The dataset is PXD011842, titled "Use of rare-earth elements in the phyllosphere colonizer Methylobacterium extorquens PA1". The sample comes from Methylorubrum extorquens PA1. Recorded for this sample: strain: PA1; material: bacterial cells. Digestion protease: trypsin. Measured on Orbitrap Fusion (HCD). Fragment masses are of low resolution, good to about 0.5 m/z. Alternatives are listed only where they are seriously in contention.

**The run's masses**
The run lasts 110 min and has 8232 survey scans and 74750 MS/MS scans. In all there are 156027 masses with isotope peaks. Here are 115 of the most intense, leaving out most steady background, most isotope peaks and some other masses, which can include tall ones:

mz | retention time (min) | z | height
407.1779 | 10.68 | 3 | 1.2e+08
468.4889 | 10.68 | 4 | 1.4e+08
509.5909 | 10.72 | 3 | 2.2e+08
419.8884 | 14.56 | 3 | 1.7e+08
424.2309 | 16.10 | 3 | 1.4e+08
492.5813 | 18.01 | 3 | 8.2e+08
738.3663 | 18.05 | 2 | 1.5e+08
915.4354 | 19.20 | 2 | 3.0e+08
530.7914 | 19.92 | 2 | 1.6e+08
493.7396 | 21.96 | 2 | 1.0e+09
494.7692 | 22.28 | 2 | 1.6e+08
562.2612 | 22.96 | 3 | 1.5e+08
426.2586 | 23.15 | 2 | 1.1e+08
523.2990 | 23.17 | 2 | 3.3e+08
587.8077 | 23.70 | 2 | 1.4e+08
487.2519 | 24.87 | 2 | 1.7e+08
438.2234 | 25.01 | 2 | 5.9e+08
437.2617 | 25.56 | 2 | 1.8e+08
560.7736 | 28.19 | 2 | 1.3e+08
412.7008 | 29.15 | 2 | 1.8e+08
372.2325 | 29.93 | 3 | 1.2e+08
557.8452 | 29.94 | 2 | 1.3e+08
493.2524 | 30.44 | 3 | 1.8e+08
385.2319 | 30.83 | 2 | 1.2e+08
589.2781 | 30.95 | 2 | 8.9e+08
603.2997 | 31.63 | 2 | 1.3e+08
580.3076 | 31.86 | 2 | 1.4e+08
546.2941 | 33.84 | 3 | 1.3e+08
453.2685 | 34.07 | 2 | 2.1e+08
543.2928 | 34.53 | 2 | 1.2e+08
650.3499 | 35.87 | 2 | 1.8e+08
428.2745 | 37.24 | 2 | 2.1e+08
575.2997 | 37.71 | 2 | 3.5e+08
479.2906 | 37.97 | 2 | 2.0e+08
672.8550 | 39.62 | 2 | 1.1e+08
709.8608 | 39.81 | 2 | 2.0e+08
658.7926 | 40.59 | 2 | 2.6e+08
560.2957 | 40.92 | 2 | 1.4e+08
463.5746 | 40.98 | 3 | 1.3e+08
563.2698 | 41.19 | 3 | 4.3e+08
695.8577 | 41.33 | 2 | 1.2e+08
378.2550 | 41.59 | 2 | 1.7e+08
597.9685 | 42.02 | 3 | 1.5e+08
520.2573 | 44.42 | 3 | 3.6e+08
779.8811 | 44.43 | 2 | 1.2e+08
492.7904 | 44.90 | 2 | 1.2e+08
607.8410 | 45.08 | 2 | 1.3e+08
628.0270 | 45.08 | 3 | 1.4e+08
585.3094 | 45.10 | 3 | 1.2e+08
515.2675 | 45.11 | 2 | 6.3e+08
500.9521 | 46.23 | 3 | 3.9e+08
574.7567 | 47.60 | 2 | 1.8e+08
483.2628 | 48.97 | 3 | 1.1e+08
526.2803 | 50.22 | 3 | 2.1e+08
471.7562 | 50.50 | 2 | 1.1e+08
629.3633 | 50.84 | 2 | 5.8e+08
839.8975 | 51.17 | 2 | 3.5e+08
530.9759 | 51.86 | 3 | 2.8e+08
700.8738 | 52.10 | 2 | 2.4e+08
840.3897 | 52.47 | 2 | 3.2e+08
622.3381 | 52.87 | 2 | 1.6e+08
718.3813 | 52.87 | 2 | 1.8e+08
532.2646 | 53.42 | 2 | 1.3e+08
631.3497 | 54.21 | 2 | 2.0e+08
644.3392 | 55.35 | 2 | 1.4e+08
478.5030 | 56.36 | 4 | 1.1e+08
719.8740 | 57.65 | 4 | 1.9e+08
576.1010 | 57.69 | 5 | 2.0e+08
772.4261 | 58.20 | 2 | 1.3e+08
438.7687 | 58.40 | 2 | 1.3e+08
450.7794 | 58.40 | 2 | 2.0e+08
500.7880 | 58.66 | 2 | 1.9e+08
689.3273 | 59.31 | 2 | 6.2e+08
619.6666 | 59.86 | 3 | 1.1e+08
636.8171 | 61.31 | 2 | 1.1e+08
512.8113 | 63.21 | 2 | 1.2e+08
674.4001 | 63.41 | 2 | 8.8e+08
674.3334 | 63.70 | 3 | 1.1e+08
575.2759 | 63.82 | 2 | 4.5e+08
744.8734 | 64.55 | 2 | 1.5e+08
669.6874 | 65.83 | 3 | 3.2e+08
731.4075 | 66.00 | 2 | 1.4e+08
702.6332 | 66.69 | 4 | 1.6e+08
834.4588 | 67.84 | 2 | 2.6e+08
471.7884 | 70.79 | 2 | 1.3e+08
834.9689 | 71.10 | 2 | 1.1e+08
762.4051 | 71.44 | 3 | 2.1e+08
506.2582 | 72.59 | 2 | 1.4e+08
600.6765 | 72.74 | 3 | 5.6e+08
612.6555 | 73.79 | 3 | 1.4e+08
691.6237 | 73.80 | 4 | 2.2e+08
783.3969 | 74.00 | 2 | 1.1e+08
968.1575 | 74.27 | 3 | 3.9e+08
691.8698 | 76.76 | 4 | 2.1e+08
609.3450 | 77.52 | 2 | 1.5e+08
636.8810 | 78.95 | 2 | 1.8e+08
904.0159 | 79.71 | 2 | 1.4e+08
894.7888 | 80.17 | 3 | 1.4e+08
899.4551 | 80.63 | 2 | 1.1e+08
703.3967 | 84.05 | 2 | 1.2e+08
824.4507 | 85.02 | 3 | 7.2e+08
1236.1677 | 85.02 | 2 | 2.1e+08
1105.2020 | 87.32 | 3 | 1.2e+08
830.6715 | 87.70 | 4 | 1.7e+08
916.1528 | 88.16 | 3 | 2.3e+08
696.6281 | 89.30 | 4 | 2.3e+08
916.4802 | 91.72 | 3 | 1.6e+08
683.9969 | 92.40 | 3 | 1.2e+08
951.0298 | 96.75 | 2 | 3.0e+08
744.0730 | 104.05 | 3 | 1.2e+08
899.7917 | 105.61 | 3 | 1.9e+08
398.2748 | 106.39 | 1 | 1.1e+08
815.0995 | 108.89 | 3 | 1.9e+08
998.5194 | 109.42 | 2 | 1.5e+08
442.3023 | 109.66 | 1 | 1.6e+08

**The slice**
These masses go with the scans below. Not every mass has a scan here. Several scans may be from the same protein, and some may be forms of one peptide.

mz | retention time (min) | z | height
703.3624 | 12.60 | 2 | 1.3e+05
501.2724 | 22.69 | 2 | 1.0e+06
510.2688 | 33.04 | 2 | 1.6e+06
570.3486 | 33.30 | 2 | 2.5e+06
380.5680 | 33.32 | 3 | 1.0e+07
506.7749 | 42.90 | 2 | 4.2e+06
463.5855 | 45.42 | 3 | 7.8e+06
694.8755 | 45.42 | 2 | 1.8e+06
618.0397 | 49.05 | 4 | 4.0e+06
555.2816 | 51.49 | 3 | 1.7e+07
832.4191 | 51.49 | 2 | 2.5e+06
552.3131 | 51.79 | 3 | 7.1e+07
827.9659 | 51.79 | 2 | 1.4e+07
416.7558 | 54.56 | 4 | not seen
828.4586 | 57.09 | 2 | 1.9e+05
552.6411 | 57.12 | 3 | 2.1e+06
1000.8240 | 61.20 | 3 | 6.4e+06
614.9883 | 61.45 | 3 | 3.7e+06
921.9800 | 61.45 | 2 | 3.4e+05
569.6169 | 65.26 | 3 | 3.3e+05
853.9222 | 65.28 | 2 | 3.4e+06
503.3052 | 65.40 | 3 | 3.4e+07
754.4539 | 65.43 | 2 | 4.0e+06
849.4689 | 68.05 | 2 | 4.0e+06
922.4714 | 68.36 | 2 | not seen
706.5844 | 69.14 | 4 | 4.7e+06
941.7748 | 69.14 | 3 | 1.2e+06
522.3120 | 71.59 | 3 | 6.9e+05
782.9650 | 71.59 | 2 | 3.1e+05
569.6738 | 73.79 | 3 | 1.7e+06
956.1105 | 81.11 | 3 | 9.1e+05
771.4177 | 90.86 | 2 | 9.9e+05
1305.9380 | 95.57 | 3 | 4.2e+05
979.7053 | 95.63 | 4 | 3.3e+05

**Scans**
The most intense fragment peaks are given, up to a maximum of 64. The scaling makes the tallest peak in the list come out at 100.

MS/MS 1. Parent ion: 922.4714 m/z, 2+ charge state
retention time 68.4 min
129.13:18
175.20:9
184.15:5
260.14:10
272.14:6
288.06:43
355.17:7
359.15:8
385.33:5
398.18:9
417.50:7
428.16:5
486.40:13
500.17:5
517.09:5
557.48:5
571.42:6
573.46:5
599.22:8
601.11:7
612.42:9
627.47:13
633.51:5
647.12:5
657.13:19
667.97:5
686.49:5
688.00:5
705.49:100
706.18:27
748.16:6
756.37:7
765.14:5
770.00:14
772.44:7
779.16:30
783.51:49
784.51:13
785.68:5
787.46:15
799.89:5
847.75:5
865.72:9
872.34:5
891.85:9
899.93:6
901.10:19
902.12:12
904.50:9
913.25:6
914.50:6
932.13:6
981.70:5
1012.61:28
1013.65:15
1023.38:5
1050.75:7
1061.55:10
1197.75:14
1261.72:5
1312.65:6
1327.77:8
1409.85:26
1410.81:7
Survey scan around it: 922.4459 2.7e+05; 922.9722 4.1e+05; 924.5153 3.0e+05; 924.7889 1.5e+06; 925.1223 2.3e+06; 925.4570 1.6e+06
Interpreted peaks:
175.20 y1 +R
557.48 y5
686.49 y6 +E
783.51 y7 +P
1012.61 y9 +ND
1197.75 y11 +GK
1312.65 y12 +N(deam)
657.13 y12^2
1409.85 y13 +P
705.49 y13^2
288.06 b2 +TW
1061.55 b9
260.14 a2
770.00 y14-H2O^2 or b14-H2O^2
779.16 y14^2 or b14^2
784.51 y7 isotope
1013.65 y9 isotope
1410.81 y13 isotope
Best match: TWFPN(deam)GKNDPEVGLIR, probability 99%
From: Putative general stress protein (BK022_09425, A0A1S1PA54, Methylorubrum extorquens)

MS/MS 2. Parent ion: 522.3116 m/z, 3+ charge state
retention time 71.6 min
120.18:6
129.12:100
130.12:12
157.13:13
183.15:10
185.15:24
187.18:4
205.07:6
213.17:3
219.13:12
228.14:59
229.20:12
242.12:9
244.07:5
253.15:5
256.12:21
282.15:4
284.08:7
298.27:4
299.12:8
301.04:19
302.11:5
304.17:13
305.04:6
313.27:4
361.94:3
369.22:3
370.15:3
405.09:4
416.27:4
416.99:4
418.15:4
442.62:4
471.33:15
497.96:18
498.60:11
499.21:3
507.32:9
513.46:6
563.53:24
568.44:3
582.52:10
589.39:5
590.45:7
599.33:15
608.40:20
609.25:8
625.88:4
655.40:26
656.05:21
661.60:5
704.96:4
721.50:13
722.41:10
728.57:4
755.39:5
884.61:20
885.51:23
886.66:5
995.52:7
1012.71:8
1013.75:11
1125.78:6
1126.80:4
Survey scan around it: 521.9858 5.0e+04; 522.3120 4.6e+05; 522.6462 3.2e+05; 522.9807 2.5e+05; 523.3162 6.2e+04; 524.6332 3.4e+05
Interpreted peaks:
244.07 y2 +PK
471.33 y5 +GIG
608.40 y6 +H
721.50 y7 +I
884.61 y8 +Y
1012.71 y9 +Q
1125.78 y10 +L
563.53 y10^2
599.33 y11^2 +A
655.40 y12^2 +I
704.96 y13^2 +V
157.13 b1 +(cam)-V
256.12 b2 +V
369.22 b3 +I
185.15 b3^2
661.60 b12^2
995.52 y9-NH3
228.14 a2
129.12 a1 or y1-H2O
609.25 y6 isotope
1126.80 y10 isotope
Best match: (cam)-VVIALQYIHGIGPK, probability 85%
From: Small ribosomal subunit protein uS13 (rpsM, A9W4R8, Methylorubrum extorquens)

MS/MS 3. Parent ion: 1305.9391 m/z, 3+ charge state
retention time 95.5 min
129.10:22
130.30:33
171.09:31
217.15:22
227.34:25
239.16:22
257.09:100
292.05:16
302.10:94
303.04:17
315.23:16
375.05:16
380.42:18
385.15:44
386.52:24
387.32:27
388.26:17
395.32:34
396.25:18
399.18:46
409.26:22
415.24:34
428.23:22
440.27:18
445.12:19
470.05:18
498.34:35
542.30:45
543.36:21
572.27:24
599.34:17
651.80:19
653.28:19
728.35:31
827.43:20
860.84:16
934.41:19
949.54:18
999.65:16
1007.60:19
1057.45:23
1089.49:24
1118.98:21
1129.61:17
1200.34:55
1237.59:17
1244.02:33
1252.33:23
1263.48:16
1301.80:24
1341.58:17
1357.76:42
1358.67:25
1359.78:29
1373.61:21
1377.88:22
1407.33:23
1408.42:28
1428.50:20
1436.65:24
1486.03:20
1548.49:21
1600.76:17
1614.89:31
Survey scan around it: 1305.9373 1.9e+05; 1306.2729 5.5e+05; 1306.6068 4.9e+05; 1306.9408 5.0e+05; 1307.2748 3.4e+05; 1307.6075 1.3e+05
Interpreted peaks:
395.32 y3 +FTK
542.30 y4 +F
728.35 y5 +W
827.43 y6 +V
999.65 y8 +GD
1357.76 y11 +DEN
1007.60 y16^2
1407.33 y23^2
1614.89 y27^2
171.09 b2 +VA
302.10 b3 +M
415.24 b4 +L
129.10 y1-H2O
498.34 b5-H2O
599.34 b6-H2O
543.36 y4 isotope
1358.67 y11 isotope
Best match: VAMLTTADQDGTLNSRPMWNNEIDENGDVWFFTK, probability 90%
From: Putative general stress protein (BK022_09425, A0A1S1PA54, Methylorubrum extorquens)

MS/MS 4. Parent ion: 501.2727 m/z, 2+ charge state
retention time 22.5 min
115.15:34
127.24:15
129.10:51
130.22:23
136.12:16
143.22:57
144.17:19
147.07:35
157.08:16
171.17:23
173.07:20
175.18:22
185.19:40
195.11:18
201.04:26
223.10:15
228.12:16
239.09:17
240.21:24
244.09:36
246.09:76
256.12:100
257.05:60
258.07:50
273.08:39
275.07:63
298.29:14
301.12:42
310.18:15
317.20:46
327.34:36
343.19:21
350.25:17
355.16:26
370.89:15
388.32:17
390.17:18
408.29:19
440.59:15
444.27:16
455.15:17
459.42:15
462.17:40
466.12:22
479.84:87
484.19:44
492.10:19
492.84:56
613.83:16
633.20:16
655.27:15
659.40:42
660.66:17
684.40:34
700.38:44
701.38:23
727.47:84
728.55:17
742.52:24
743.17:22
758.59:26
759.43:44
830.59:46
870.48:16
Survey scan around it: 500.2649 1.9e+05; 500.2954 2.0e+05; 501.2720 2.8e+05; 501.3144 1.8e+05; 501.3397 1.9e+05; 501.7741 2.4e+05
Interpreted peaks:
147.07 y1 +K
275.07 y2 +Q
390.17 y3 +D
659.40 y5 +IR
758.59 y6 +V
444.27 y7^2 +E
115.15 b1 +(carb)-A
244.09 b2 +E
343.19 b3 +V
727.47 b6 +IRD
129.10 y1-H2O
870.48 y7-NH3
728.55 b6 isotope
Best match: (carb)-AEVIRDQK, probability 90%
From: Putative general stress protein (BK022_09425, A0A1S1PA54, Methylorubrum extorquens)

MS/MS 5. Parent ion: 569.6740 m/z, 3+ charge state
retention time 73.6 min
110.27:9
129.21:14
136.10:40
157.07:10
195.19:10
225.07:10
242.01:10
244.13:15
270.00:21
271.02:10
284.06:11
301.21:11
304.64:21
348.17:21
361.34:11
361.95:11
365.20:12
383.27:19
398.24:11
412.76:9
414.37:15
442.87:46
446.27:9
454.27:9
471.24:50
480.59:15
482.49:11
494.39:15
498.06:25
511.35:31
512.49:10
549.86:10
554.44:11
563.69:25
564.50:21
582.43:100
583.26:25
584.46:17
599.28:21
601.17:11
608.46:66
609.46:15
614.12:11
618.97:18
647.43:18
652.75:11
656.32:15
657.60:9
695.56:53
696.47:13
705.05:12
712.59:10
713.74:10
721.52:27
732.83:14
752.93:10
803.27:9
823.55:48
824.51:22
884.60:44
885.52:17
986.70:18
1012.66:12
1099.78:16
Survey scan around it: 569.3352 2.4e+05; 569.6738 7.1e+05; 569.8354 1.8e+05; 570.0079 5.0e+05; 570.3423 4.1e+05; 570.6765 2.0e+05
Interpreted peaks:
244.13 y2 +PK
301.21 y3 +G
414.37 y4 +I
471.24 y5 +G
608.46 y6 +H
721.52 y7 +I
361.34 y7^2
884.60 y8 +Y
442.87 y8^2
1012.66 y9 +Q
705.05 y13^2
398.24 b3 +(carb)-RVV
511.35 b4 +I
582.43 b5 +A
695.56 b6 +L
823.55 b7 +Q
986.70 b8 +Y
1099.78 b9 +I
618.97 b10^2 +H
647.43 b11^2 +G
732.83 b13^2 +IG
129.21 y1-H2O
554.44 a5 or y10-H2O^2
110.27 immonium H
136.10 immonium Y
512.49 b4 isotope
583.26 b5 isotope
609.46 y6 isotope
696.47 b6 isotope
824.51 b7 isotope
885.52 y8 isotope
Best match: (carb)-RVVIALQYIHGIGPK, probability 40%
From: Small ribosomal subunit protein uS13 (rpsM, A9W4R8, Methylorubrum extorquens), if the peptide is right

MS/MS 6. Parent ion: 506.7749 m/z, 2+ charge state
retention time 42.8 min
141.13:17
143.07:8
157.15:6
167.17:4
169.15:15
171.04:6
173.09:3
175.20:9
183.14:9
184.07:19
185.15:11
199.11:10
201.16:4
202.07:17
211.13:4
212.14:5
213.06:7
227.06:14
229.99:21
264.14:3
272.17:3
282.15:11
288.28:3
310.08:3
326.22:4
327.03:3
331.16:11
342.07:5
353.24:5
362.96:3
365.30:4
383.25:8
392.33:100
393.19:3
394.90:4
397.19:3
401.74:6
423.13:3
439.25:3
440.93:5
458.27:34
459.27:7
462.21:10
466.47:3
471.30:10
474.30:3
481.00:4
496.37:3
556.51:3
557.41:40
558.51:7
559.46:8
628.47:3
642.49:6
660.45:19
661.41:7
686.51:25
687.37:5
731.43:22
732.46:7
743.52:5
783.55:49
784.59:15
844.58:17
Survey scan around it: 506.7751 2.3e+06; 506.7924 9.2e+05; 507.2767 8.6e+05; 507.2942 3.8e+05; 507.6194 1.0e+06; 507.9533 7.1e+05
Compared with scan 1, the neutral mass is about 831.39 Da lighter. The peaks in common include scan 1's y1, y5, y6 and y7.
Interpreted peaks:
175.20 y1 +R
288.28 y2 +I
458.27 y4 +GL
557.41 y5 +V
686.51 y6 +E
783.55 y7 +P
392.33 y7^2
157.15 y1-H2O
212.14 b2-H2O
213.06 b2-NH3
310.08 b3-NH3
439.25 b4-NH3
202.07 a2
229.99 b2 or y4^2
459.27 y4 isotope
558.51 y5 isotope
687.37 y6 isotope
784.59 y7 isotope
Best match: NDPEVGLIR, probability 99%
From: Putative general stress protein (BK022_09425, A0A1S1PA54, Methylorubrum extorquens)

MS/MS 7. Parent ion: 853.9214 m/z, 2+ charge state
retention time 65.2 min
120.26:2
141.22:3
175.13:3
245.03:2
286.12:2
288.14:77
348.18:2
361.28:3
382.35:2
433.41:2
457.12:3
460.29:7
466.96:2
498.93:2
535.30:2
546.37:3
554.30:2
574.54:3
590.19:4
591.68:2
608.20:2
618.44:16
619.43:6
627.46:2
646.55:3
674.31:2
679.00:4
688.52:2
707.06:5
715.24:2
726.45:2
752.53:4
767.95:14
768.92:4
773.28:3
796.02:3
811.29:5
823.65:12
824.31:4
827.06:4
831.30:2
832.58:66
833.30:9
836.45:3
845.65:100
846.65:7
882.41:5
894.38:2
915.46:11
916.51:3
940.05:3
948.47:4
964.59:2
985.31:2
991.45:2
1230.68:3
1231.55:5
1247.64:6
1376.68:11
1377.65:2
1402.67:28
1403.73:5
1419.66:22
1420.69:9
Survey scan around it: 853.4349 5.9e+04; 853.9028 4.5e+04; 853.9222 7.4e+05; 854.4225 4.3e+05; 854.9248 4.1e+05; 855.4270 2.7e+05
Interpreted peaks:
175.13 y1 +R
288.14 y2 +L
460.29 y4 +GD
688.52 y6 +VE
964.59 y8 +YI
618.44 y10^2 +RD
767.95 y13^2 +AID
1247.64 b10
1419.66 b12 +GD
726.45 b6-NH3
1230.68 b10-NH3
1402.67 b12-NH3
715.24 a6
1403.73 b12-NH3 isotope
1420.69 b12 isotope
Best match: (carb)-EAIDRDYIVEGDLR, probability 80%
From: Small ribosomal subunit protein uS13 (rpsM, A9W4R8, Methylorubrum extorquens), if the peptide is right

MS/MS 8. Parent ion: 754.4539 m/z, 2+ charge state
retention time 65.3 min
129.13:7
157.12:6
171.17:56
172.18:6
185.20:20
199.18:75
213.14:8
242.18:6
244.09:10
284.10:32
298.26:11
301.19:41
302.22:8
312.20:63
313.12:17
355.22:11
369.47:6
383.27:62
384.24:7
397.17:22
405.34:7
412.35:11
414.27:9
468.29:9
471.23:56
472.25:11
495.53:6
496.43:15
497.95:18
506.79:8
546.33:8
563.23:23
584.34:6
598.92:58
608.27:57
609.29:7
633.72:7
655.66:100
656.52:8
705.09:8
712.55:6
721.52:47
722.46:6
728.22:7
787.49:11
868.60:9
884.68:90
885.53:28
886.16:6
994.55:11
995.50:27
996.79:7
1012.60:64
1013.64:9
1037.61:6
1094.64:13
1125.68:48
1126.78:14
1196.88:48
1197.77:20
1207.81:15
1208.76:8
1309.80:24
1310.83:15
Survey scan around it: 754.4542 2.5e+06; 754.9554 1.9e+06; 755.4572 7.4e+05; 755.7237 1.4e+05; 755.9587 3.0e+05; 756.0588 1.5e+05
Compared with scan 2, this peptide measures about 57.02 Da lighter. The peaks in common include that scan's y6, y7, y8, y9, y10, y11^2, y12^2 and y13^2. Shifted by that mass: scan 2's b2 to 199.18, b3 to 312.20.
Interpreted peaks:
244.09 y2 +PK
301.19 y3 +G
414.27 y4 +I
471.23 y5 +G
608.27 y6 +H
721.52 y7 +I
884.68 y8 +Y
1012.60 y9 +Q
506.79 y9^2
1125.68 y10 +L
1196.88 y11 +A
598.92 y11^2
1309.80 y12 +I
655.66 y12^2
705.09 y13^2 +V
199.18 b2 +VV
312.20 b3 +I
383.27 b4 +A
496.43 b5 +L
787.49 b7 +QY
1037.61 b9 +IH
1094.64 b10 +G
1207.81 b11 +I
129.13 y1-H2O
994.55 y9-H2O
995.50 y9-NH3
171.17 a2
355.22 a4
468.29 a5
384.24 b4 isotope
472.25 y5 isotope
609.29 y6 isotope
722.46 y7 isotope
885.53 y8 isotope
1013.64 y9 isotope
1126.78 y10 isotope
1197.77 y11 isotope
1208.76 b11 isotope
1310.83 y12 isotope
Best match: VVIALQYIHGIGPK, probability 99%
From: Small ribosomal subunit protein uS13 (rpsM, A9W4R8, Methylorubrum extorquens)

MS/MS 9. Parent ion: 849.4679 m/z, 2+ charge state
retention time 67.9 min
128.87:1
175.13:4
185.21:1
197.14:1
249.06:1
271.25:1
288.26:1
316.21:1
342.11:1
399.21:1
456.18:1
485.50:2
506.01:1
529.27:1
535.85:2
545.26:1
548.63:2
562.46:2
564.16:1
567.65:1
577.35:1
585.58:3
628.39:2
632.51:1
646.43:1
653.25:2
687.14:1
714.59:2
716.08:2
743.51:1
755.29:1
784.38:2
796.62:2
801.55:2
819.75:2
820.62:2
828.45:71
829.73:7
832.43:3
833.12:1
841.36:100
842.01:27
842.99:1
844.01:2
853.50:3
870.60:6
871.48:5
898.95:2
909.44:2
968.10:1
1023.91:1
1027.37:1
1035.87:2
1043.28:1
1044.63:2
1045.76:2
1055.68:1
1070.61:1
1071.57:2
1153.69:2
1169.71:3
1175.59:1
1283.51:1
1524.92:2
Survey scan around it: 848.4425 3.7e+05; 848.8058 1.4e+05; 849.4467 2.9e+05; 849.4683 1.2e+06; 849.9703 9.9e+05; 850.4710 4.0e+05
Interpreted peaks:
175.13 y1 +R
628.39 y5
828.45 y7 +AE
870.60 b7
1169.71 b10 +AEV
585.58 b10^2
853.50 b7-NH3
841.36 precursor-NH3^2
Best match: (carb)-RVNQLTDAEVLQIR, probability 70%
From: Small ribosomal subunit protein uS13 (rpsM, A9W4R8, Methylorubrum extorquens), if the peptide is right

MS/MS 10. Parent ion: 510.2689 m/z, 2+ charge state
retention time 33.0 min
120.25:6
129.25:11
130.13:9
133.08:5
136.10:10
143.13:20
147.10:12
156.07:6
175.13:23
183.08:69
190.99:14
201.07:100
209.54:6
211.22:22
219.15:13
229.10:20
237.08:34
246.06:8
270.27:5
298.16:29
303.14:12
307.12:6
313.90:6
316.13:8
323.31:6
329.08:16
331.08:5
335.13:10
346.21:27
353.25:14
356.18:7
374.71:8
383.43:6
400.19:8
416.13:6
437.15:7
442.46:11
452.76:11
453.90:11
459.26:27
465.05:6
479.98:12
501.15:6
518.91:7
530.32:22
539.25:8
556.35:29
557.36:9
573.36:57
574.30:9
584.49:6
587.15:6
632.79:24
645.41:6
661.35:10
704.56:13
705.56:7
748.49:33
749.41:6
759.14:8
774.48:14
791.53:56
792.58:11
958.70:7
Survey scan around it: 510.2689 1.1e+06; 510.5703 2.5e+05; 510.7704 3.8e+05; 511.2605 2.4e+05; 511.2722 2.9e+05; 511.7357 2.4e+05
Interpreted peaks:
175.13 y1 +R
346.21 y2 +K(carb)
459.26 y3 +I
573.36 y4 +N
791.53 y6 +SM
229.10 b2 +EV
316.13 b3 +S
556.35 y4-NH3
211.22 b2-H2O
298.16 b3-H2O
201.07 a2
557.36 y4-NH3 isotope
574.30 y4 isotope
792.58 y6 isotope
Best match: EVSMNIK(carb)R, probability 90%
From: Small ribosomal subunit protein uS13 (rpsM, A9W4R8, Methylorubrum extorquens)

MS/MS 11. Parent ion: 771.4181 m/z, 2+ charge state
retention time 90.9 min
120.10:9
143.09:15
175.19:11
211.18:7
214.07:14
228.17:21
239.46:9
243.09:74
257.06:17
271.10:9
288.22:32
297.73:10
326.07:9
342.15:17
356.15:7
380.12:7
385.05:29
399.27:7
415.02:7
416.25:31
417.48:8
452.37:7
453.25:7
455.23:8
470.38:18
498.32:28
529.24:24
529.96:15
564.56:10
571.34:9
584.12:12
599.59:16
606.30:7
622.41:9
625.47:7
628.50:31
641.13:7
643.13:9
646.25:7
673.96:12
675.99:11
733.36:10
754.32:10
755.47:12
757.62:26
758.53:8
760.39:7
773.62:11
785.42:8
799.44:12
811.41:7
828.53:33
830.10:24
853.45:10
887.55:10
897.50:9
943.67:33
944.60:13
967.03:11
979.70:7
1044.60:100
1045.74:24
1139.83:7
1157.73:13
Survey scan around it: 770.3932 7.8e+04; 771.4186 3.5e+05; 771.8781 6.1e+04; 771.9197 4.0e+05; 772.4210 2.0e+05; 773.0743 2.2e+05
Interpreted peaks:
175.19 y1 +R
288.22 y2 +I
416.25 y3 +Q
529.24 y4 +L
628.50 y5 +V
757.62 y6 +E
828.53 y7 +A
415.02 y7^2
943.67 y8 +D
1044.60 y9 +T
1157.73 y10 +L
143.09 b1 +(carb)-V
257.06 b2 +N
498.32 b4 +QL
785.42 b7 +TDA
399.27 y3-NH3
811.41 y7-NH3
897.50 b8-NH3
470.38 a4
571.34 a5
758.53 y6 isotope
944.60 y8 isotope
1045.74 y9 isotope
Best match: (carb)-VNQLTDAEVLQIR, probability 90%
From: Small ribosomal subunit protein uS13 (rpsM, A9W4R8, Methylorubrum extorquens)

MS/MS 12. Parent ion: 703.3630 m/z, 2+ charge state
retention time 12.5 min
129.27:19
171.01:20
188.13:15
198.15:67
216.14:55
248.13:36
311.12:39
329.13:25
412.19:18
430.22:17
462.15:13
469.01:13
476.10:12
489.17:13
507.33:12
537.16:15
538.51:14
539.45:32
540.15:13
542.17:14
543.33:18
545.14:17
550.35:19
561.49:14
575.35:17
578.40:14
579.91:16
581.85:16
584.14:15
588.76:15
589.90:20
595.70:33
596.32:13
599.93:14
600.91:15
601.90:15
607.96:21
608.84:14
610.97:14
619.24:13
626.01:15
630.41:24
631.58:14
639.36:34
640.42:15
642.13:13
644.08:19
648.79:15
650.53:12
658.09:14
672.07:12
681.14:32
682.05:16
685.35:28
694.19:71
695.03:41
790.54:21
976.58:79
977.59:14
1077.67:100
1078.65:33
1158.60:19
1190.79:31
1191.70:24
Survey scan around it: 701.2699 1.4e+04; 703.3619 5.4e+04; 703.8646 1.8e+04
Interpreted peaks:
248.13 y2 +TK
790.54 y7
976.58 y9 +GE
489.17 y9^2
1077.67 y10 +T
539.45 y10^2
1190.79 y11 +L
595.70 y11^2
639.36 y12^2 +S
216.14 b2 +(cam)-AS
329.13 b3 +L
430.22 b4 +T
1158.60 b11
198.15 b2-H2O
311.12 b3-H2O
412.19 b4-H2O
685.35 b7-H2O
188.13 a2
129.27 b1 or y1-H2O
630.41 b12^2 or y12-H2O^2
694.19 precursor-H2O^2
977.59 y9 isotope
1078.65 y10 isotope
1191.70 y11 isotope
Best match: (cam)-ASLTGESPKTETK, probability 85%
From: Putative general stress protein (BK022_09425, A0A1S1PA54, Methylorubrum extorquens)

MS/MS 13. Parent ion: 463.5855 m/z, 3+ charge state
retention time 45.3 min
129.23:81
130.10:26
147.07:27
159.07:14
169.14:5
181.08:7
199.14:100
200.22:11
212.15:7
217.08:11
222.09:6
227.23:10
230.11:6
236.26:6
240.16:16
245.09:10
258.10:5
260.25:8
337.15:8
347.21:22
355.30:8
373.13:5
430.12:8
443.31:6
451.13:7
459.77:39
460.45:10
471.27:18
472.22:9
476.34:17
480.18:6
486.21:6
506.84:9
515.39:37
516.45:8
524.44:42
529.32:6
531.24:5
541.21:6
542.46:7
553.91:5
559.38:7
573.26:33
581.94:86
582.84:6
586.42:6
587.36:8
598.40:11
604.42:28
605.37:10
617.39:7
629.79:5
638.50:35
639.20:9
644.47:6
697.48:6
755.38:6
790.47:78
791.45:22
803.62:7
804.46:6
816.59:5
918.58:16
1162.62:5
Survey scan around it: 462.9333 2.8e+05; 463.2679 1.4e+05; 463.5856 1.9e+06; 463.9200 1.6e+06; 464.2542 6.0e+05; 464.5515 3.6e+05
Interpreted peaks:
147.07 y1 +K
260.25 y2 +L
347.21 y3 +S
476.34 y4 +E
604.42 y5 +Q
790.47 y6 +W
918.58 y7 +K
459.77 y7^2
524.44 y8^2 +E
1162.62 y9 +D
581.94 y9^2
638.50 y10^2 +I
227.23 b2 +LI
471.27 b4 +DE
129.23 y1-H2O
587.36 y5-NH3
515.39 y8-H2O^2
199.14 a2
443.31 a4
159.07 immonium W
605.37 y5 isotope
791.45 y6 isotope
Best match: LIDEKWQESLK, probability 99%
From: Putative general stress protein (BK022_09425, A0A1S1PA54, Methylorubrum extorquens)

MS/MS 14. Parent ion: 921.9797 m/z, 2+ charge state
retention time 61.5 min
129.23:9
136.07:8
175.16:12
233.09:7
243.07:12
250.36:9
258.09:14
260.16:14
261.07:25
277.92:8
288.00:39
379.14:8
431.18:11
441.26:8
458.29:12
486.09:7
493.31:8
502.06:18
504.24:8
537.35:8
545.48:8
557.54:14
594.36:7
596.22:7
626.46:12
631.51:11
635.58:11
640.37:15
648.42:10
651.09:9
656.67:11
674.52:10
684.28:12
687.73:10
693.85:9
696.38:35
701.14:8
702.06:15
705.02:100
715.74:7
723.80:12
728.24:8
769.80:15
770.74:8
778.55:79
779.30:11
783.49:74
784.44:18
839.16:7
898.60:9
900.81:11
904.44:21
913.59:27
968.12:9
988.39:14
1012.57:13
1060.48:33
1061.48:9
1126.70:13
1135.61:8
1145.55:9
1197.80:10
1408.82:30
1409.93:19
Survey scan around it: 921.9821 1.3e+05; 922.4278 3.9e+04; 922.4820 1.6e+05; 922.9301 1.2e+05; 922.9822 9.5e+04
Relative to scan 1, this peptide measures about 0.98 Da lighter. The peaks in common include that scan's y1, y5, y7, y9, y11, y12^2 and y13^2.
Interpreted peaks:
175.16 y1 +R
458.29 y4 +GLI
557.54 y5 +V
783.49 y7 +PE
898.60 y8 +D
1012.57 y9 +N
1197.80 y11 +GK
656.67 y12^2 +N
1408.82 y13 +P
705.02 y13^2
1060.48 b9
441.26 y4-NH3
260.16 a2
504.24 a4
288.00 b2 or y2
778.55 y14^2 or b14^2
784.44 y7 isotope
1061.48 b9 isotope
1409.93 y13 isotope
Best match: TWFPNGKNDPEVGLIR, probability 99%
From: Putative general stress protein (BK022_09425, A0A1S1PA54, Methylorubrum extorquens)

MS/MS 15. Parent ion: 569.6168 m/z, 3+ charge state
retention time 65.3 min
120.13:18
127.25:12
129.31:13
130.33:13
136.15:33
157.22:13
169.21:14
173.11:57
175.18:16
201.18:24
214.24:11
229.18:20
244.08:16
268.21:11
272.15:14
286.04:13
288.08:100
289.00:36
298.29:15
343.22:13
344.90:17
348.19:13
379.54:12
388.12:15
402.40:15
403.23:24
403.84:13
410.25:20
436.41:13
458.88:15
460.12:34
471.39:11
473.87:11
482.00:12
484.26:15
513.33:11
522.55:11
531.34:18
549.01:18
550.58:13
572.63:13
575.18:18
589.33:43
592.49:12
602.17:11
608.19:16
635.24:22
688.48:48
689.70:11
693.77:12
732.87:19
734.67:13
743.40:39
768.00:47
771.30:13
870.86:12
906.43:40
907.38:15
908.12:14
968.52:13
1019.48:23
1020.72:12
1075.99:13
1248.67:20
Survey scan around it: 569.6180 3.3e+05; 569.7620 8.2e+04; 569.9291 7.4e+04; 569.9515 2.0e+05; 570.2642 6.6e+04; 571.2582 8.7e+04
Interpreted peaks:
175.18 y1 +R
288.08 y2 +L
403.23 y3 +D
460.12 y4 +G
589.33 y5 +E
688.48 y6 +V
344.90 y6^2
732.87 y12^2
768.00 y13^2 +A
173.11 b1 +(carb)-E
244.08 b2 +A
743.40 b6
906.43 b7 +Y
1019.48 b8 +I
531.34 y9-H2O^2
136.15 immonium Y
907.38 b7 isotope
Best match: (carb)-EAIDRDYIVEGDLR, probability 90%
From: Small ribosomal subunit protein uS13 (rpsM, A9W4R8, Methylorubrum extorquens)

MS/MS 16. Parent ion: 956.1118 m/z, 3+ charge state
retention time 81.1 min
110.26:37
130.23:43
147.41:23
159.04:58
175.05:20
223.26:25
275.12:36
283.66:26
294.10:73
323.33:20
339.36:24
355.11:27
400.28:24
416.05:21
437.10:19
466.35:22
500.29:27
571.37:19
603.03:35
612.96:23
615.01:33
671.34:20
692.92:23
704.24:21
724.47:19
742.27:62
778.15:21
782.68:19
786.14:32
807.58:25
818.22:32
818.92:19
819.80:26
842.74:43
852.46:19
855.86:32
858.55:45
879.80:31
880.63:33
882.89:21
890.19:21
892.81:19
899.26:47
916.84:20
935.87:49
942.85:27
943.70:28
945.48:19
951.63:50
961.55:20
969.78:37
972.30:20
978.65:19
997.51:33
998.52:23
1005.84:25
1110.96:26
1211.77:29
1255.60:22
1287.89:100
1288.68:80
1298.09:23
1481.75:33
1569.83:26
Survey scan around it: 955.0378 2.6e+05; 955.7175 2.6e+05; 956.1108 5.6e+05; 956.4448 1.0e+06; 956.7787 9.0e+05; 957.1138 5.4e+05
Interpreted peaks:
466.35 y4
742.27 y6 +LY
978.65 y8 +VH
692.92 y12^2
1481.75 y13 +P
842.74 y15^2 +DS
858.55 y22^3
294.10 b2 +(carb)-IH
997.51 b8
1569.83 b13
724.47 y6-H2O
961.55 y8-NH3
819.80 b14-H2O^2
147.41 b2^2 or y1
879.80 b15^2 or y7
935.87 y16^2 or b16-H2O^2
1110.96 b19-NH3^2 or b19-H2O^2
110.26 immonium H
159.04 immonium W
998.52 b8 isotope
Best match: (carb)-IHPEQGEYWDSPSSTMVHLYGYVK, probability 35%
From: Putative general stress protein (BK022_09425, A0A1S1PA54, Methylorubrum extorquens), if the peptide is right

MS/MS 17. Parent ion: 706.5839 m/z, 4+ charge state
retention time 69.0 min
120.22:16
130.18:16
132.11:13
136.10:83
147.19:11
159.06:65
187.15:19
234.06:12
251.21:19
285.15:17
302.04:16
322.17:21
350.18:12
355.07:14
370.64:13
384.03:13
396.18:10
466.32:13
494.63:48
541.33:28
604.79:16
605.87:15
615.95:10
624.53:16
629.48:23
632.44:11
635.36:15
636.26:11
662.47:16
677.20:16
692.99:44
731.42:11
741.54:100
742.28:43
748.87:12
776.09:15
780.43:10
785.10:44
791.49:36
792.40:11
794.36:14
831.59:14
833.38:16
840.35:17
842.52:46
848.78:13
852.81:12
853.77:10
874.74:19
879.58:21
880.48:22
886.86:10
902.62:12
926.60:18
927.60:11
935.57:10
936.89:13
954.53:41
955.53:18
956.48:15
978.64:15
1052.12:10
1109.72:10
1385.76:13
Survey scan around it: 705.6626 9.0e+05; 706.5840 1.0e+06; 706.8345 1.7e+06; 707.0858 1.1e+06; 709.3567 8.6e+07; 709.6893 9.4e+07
Interpreted peaks:
147.19 y1 +K
466.32 y4 +GYV
629.48 y5 +Y
879.58 y7 +HL
978.64 y8 +V
1109.72 y9 +M
692.99 y12^2 +SST
741.54 y13^2 +P
494.63 y13^3
785.10 y14^2 +S
842.52 y15^2 +D
935.57 y16^2 +W
251.21 b2 +IH
662.47 b6
791.49 b7 +E
396.18 b7^2
954.53 b8 +Y
130.18 y1-NH3
776.09 y14-H2O^2
926.60 y16-H2O^2 or a8
136.10 immonium Y
159.06 immonium W
792.40 b7 isotope
955.53 b8 isotope
Best match: IHPEQGEYWDSPSSTMVHLYGYVK, probability 99%
From: Putative general stress protein (BK022_09425, A0A1S1PA54, Methylorubrum extorquens)

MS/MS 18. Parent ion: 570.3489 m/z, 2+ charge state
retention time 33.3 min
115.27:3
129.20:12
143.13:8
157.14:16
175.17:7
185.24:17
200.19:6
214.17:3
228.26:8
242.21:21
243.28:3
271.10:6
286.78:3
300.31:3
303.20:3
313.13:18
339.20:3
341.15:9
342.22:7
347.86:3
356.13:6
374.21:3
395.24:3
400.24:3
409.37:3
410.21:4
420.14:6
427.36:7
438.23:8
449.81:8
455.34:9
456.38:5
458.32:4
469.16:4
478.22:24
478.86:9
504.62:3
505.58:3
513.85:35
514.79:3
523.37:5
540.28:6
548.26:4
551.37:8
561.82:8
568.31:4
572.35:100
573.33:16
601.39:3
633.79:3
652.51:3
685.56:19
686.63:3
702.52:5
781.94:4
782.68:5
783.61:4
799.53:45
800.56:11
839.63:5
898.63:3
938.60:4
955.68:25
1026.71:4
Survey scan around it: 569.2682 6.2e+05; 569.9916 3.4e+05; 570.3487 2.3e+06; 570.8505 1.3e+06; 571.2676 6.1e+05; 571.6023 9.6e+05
Interpreted peaks:
175.17 y1 +R
303.20 y2 +K
374.21 y3 +A
572.35 y5 +PT
286.78 y5^2
685.56 y6 +I
799.53 y7 +N
898.63 y8 +V
449.81 y8^2
955.68 y9 +G
478.22 y9^2
1026.71 y10 +A
513.85 y10^2
185.24 b2 +IA
242.21 b3 +G
341.15 b4 +V
455.34 b5 +N
568.31 b6 +I
458.32 y4-NH3
938.60 y9-NH3
438.23 b5-NH3
551.37 b6-NH3
214.17 a3
313.13 a4
427.36 a5
157.14 a2 or y1-H2O
573.33 y5 isotope
686.63 y6 isotope
800.56 y7 isotope
Best match: IAGVNIPTAKR, probability 99%
From: Small ribosomal subunit protein uS13 (rpsM, A9W4R8, Methylorubrum extorquens)

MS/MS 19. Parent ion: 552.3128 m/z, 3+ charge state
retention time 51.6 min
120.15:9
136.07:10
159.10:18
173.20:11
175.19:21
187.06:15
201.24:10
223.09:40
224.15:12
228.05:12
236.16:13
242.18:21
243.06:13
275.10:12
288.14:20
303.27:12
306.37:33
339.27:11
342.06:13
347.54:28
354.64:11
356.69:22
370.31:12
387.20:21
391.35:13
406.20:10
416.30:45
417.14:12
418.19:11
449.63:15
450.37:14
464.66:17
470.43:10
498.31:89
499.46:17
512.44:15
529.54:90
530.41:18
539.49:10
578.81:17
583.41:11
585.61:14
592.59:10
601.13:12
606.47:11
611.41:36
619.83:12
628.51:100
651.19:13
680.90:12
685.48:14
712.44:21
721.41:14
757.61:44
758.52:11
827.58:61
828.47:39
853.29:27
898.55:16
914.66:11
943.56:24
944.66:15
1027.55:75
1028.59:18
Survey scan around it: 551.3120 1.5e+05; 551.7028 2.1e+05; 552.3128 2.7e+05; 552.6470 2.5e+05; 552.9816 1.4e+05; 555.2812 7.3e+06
Compared with scan 11, this peptide measures about 113.09 Da heavier. Shared peaks include scan 11's y1, y2, y3, y4, y5, y6 and y8. Moved by the same mass: scan 11's b2 to 370.31 (b3 here), b4 to 611.41 (b5 here), b7 to 898.55 (b8 here).
Interpreted peaks:
175.19 y1 +R
288.14 y2 +I
416.30 y3 +Q
529.54 y4 +L
628.51 y5 +V
757.61 y6 +E
943.56 y8 +DA
370.31 b3 +RVN
498.31 b4 +Q
611.41 b5 +L
306.37 b5^2
712.44 b6 +T
827.58 b7 +D
898.55 b8 +A
1027.55 b9 +E
583.41 a5
417.14 y3 isotope
499.46 b4 isotope
530.41 y4 isotope
758.52 y6 isotope
944.66 y8 isotope
1028.59 b9 isotope
Best match: RVNQLTDAEVLQIR, probability 99%
From: Small ribosomal subunit protein uS13 (rpsM, A9W4R8, Methylorubrum extorquens)

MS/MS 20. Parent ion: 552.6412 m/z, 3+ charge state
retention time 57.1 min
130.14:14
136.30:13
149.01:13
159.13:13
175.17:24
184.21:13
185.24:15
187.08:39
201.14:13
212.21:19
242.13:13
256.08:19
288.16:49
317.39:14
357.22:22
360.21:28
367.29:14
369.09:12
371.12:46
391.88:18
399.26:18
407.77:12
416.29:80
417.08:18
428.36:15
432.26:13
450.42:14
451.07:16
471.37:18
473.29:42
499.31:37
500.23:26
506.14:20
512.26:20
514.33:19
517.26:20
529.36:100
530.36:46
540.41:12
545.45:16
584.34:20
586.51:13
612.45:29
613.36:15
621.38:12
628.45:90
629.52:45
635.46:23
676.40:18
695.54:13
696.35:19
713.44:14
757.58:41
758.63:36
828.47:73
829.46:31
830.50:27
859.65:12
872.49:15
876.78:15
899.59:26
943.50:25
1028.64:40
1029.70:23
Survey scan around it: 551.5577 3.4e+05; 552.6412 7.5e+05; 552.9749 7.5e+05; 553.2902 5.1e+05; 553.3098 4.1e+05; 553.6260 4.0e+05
Relative to scan 19, this peptide measures about 0.99 Da heavier. Shared peaks include scan 19's y1, y2, y3, y4, y5, y6 and y8.
Interpreted peaks:
175.17 y1 +R
288.16 y2 +I
416.29 y3 +Q
529.36 y4 +L
628.45 y5 +V
757.58 y6 +E
943.50 y8 +DA
256.08 b2 +RV
371.12 b3 +N(deam)
499.31 b4 +Q
612.45 b5 +L
713.44 b6 +T
357.22 b6^2
899.59 b8 +DA
450.42 b8^2
1028.64 b9 +E
399.26 y3-NH3
696.35 b6-NH3
828.47 y7 or b7
530.36 y4 isotope
613.36 b5 isotope
629.52 y5 isotope
1029.70 b9 isotope
Best match: RVN(deam)QLTDAEVLQIR, probability 95%
From: Small ribosomal subunit protein uS13 (rpsM, A9W4R8, Methylorubrum extorquens)

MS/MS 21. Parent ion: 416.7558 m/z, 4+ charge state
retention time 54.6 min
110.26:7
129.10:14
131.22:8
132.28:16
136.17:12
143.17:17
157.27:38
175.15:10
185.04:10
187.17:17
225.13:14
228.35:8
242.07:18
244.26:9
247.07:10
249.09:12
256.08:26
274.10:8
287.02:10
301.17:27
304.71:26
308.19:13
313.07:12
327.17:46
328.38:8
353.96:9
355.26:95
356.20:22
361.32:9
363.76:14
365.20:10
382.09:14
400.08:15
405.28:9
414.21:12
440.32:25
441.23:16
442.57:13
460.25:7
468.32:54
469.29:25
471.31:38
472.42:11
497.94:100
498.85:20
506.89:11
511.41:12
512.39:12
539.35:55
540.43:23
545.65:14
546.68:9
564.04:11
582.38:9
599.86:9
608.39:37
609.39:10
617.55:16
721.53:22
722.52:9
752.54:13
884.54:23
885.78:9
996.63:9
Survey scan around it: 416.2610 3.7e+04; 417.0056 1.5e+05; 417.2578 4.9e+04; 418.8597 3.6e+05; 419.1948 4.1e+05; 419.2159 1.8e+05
Relative to scan 2, this peptide measures about 99.08 Da heavier. Recurring here: scan 2's y2, y5, y6, y7 and y8. Shifted by that mass: scan 2's b2 to 355.26 (b3 here), b3 to 468.32 (b4 here).
Interpreted peaks:
244.26 y2 +PK
301.17 y3 +G
414.21 y4 +I
471.31 y5 +G
608.39 y6 +H
304.71 y6^2
721.53 y7 +I
361.32 y7^2
884.54 y8 +Y
355.26 b3 +RVV
468.32 b4 +I
539.35 b5 +A
327.17 a3
440.32 a4
511.41 a5
129.10 a1 or y1-H2O
506.89 y9^2 or b14^3
110.26 immonium H
136.17 immonium Y
356.20 b3 isotope
540.43 b5 isotope
609.39 y6 isotope
722.52 y7 isotope
Best match: RVVIALQYIHGIGPK, probability 99%
From: Small ribosomal subunit protein uS13 (rpsM, A9W4R8, Methylorubrum extorquens)

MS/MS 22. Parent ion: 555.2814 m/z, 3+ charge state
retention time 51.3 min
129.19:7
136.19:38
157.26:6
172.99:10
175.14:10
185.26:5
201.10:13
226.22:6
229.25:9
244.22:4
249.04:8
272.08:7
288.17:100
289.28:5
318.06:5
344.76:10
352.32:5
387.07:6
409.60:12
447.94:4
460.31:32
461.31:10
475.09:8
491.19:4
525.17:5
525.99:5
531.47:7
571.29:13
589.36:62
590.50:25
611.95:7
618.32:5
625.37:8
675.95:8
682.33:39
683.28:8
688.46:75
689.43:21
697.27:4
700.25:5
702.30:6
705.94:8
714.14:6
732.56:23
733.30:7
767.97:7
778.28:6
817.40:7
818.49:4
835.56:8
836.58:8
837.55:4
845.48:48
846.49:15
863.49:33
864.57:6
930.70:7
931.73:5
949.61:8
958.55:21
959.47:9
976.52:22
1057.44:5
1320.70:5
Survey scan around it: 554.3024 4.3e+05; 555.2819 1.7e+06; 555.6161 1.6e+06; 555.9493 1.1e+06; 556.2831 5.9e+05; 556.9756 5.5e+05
Compared with scan 15, the neutral mass is about 43.01 Da lighter. Shared peaks include that scan's y1, y2, y4, y5, y6, y6^2, y12^2 and y13^2. Moved by the same mass: that scan's b2 to 201.10, b6 to 700.25, b7 to 863.49, b8 to 976.52.
Interpreted peaks:
175.14 y1 +R
288.17 y2 +L
460.31 y4 +GD
589.36 y5 +E
688.46 y6 +V
344.76 y6^2
618.32 y10^2
675.95 y11^2 +D
732.56 y12^2 +I
767.97 y13^2 +A
201.10 b2 +EA
700.25 b6
863.49 b7 +Y
976.52 b8 +I
571.29 y5-H2O
682.33 b6-H2O
958.55 b8-H2O
172.99 a2
136.19 immonium Y
461.31 y4 isotope
590.50 y5 isotope
683.28 b6-H2O isotope
689.43 y6 isotope
864.57 b7 isotope
959.47 b8-H2O isotope
Best match: EAIDRDYIVEGDLR, probability 99%
From: Small ribosomal subunit protein uS13 (rpsM, A9W4R8, Methylorubrum extorquens)

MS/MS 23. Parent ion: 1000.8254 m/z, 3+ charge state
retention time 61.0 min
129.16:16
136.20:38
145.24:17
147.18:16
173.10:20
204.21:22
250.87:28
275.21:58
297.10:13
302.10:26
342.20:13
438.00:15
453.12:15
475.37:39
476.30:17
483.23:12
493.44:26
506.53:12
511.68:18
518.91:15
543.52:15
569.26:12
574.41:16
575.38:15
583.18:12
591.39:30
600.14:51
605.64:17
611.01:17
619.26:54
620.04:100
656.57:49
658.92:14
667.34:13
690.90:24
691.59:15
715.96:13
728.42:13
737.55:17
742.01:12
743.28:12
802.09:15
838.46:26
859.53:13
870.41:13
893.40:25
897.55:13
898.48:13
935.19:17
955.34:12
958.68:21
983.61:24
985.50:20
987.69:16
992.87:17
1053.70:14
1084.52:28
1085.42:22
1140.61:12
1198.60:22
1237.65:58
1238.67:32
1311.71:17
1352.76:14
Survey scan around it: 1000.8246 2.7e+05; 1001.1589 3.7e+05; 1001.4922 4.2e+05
Interpreted peaks:
147.18 y1 +K
204.21 y2 +G
275.21 y3 +A
475.37 y5 +SI
574.41 y6 +V
737.55 y7 +Y
838.46 y8 +T
1053.70 y10 +SQ
1140.61 y11 +S
1237.65 y12 +P
619.26 y12^2
1352.76 y13 +D
802.09 y15^2 +YS
173.10 b2 +TA
302.10 b3 +E
743.28 b7
985.50 b9 +NQ
493.44 b9^2
1084.52 b10 +V
1198.60 b11 +N
600.14 b11^2
1311.71 b12 +L
656.57 b12^2
129.16 y1-H2O
136.20 immonium Y
476.30 y5 isotope
1085.42 b10 isotope
1238.67 y12 isotope
Best match: TAEIGRDNQVNLSYSDPSSQTYVSIAGK, probability 99%
From: Putative general stress protein (BK022_09425, A0A1S1PA54, Methylorubrum extorquens)

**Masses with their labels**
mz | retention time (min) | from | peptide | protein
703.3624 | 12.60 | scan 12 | (cam)-ASLTGESPKTETK | Putative general stress protein (A0A1S1PA54)
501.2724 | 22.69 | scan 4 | (carb)-AEVIRDQK | Putative general stress protein (A0A1S1PA54)
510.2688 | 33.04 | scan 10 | EVSMNIK(carb)R | rpsM
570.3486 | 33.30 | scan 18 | IAGVNIPTAKR | rpsM
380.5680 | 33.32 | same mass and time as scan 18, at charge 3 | IAGVNIPTAKR | rpsM
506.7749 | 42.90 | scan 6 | NDPEVGLIR | Putative general stress protein (A0A1S1PA54)
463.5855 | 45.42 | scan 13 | LIDEKWQESLK | Putative general stress protein (A0A1S1PA54)
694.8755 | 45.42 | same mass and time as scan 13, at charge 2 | LIDEKWQESLK | Putative general stress protein (A0A1S1PA54)
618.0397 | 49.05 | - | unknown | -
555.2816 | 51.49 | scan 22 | EAIDRDYIVEGDLR | rpsM
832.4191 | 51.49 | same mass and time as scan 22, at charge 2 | EAIDRDYIVEGDLR | rpsM
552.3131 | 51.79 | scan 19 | RVNQLTDAEVLQIR | rpsM
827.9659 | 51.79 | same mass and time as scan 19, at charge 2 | RVNQLTDAEVLQIR | rpsM
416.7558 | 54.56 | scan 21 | RVVIALQYIHGIGPK | rpsM
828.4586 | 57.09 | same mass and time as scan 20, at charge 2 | RVN(deam)QLTDAEVLQIR | rpsM
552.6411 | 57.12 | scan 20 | RVN(deam)QLTDAEVLQIR | rpsM
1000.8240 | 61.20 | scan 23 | TAEIGRDNQVNLSYSDPSSQTYVSIAGK | Putative general stress protein (A0A1S1PA54)
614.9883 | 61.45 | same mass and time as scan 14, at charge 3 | TWFPNGKNDPEVGLIR | Putative general stress protein (A0A1S1PA54)
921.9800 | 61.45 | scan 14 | TWFPNGKNDPEVGLIR | Putative general stress protein (A0A1S1PA54)
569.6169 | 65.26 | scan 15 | (carb)-EAIDRDYIVEGDLR | rpsM
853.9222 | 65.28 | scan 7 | (carb)-EAIDRDYIVEGDLR (uncertain) | rpsM, if the peptide is right
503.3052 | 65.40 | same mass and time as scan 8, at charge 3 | VVIALQYIHGIGPK | rpsM
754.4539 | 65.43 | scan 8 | VVIALQYIHGIGPK | rpsM
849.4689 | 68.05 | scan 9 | (carb)-RVNQLTDAEVLQIR (uncertain) | rpsM, if the peptide is right
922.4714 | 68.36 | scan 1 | TWFPN(deam)GKNDPEVGLIR | Putative general stress protein (A0A1S1PA54)
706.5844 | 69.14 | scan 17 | IHPEQGEYWDSPSSTMVHLYGYVK | Putative general stress protein (A0A1S1PA54)
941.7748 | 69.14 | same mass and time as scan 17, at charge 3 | IHPEQGEYWDSPSSTMVHLYGYVK | Putative general stress protein (A0A1S1PA54)
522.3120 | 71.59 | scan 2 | (cam)-VVIALQYIHGIGPK | rpsM
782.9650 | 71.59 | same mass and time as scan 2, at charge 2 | (cam)-VVIALQYIHGIGPK | rpsM
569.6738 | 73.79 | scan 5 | (carb)-RVVIALQYIHGIGPK (only a guess) | rpsM, if the peptide is right
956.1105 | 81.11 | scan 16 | (carb)-IHPEQGEYWDSPSSTMVHLYGYVK (only a guess) | Putative general stress protein (A0A1S1PA54), if the peptide is right
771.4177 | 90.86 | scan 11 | (carb)-VNQLTDAEVLQIR | rpsM
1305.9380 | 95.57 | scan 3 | VAMLTTADQDGTLNSRPMWNNEIDENGDVWFFTK | Putative general stress protein (A0A1S1PA54)
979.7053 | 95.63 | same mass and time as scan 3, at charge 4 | VAMLTTADQDGTLNSRPMWNNEIDENGDVWFFTK | Putative general stress protein (A0A1S1PA54)

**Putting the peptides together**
- Scans 1, 3, 4, 6, 12, 13, 14, 17 and 23: 8 peptides of Putative general stress protein (BK022_09425, A0A1S1PA54, Methylorubrum extorquens). These scans cover residues 24-57 and 63-162 of its 167 residues. Scan 16 may belong here too.
- Scans 2, 8, 10, 11, 15, 18, 19, 20, 21 and 22: 7 peptides of Small ribosomal subunit protein uS13 (rpsM, A9W4R8, Methylorubrum extorquens). These scans cover residues 4-28, 44-71 and 73-80 of its 122 residues. Scans 5, 7 and 9 may belong here too.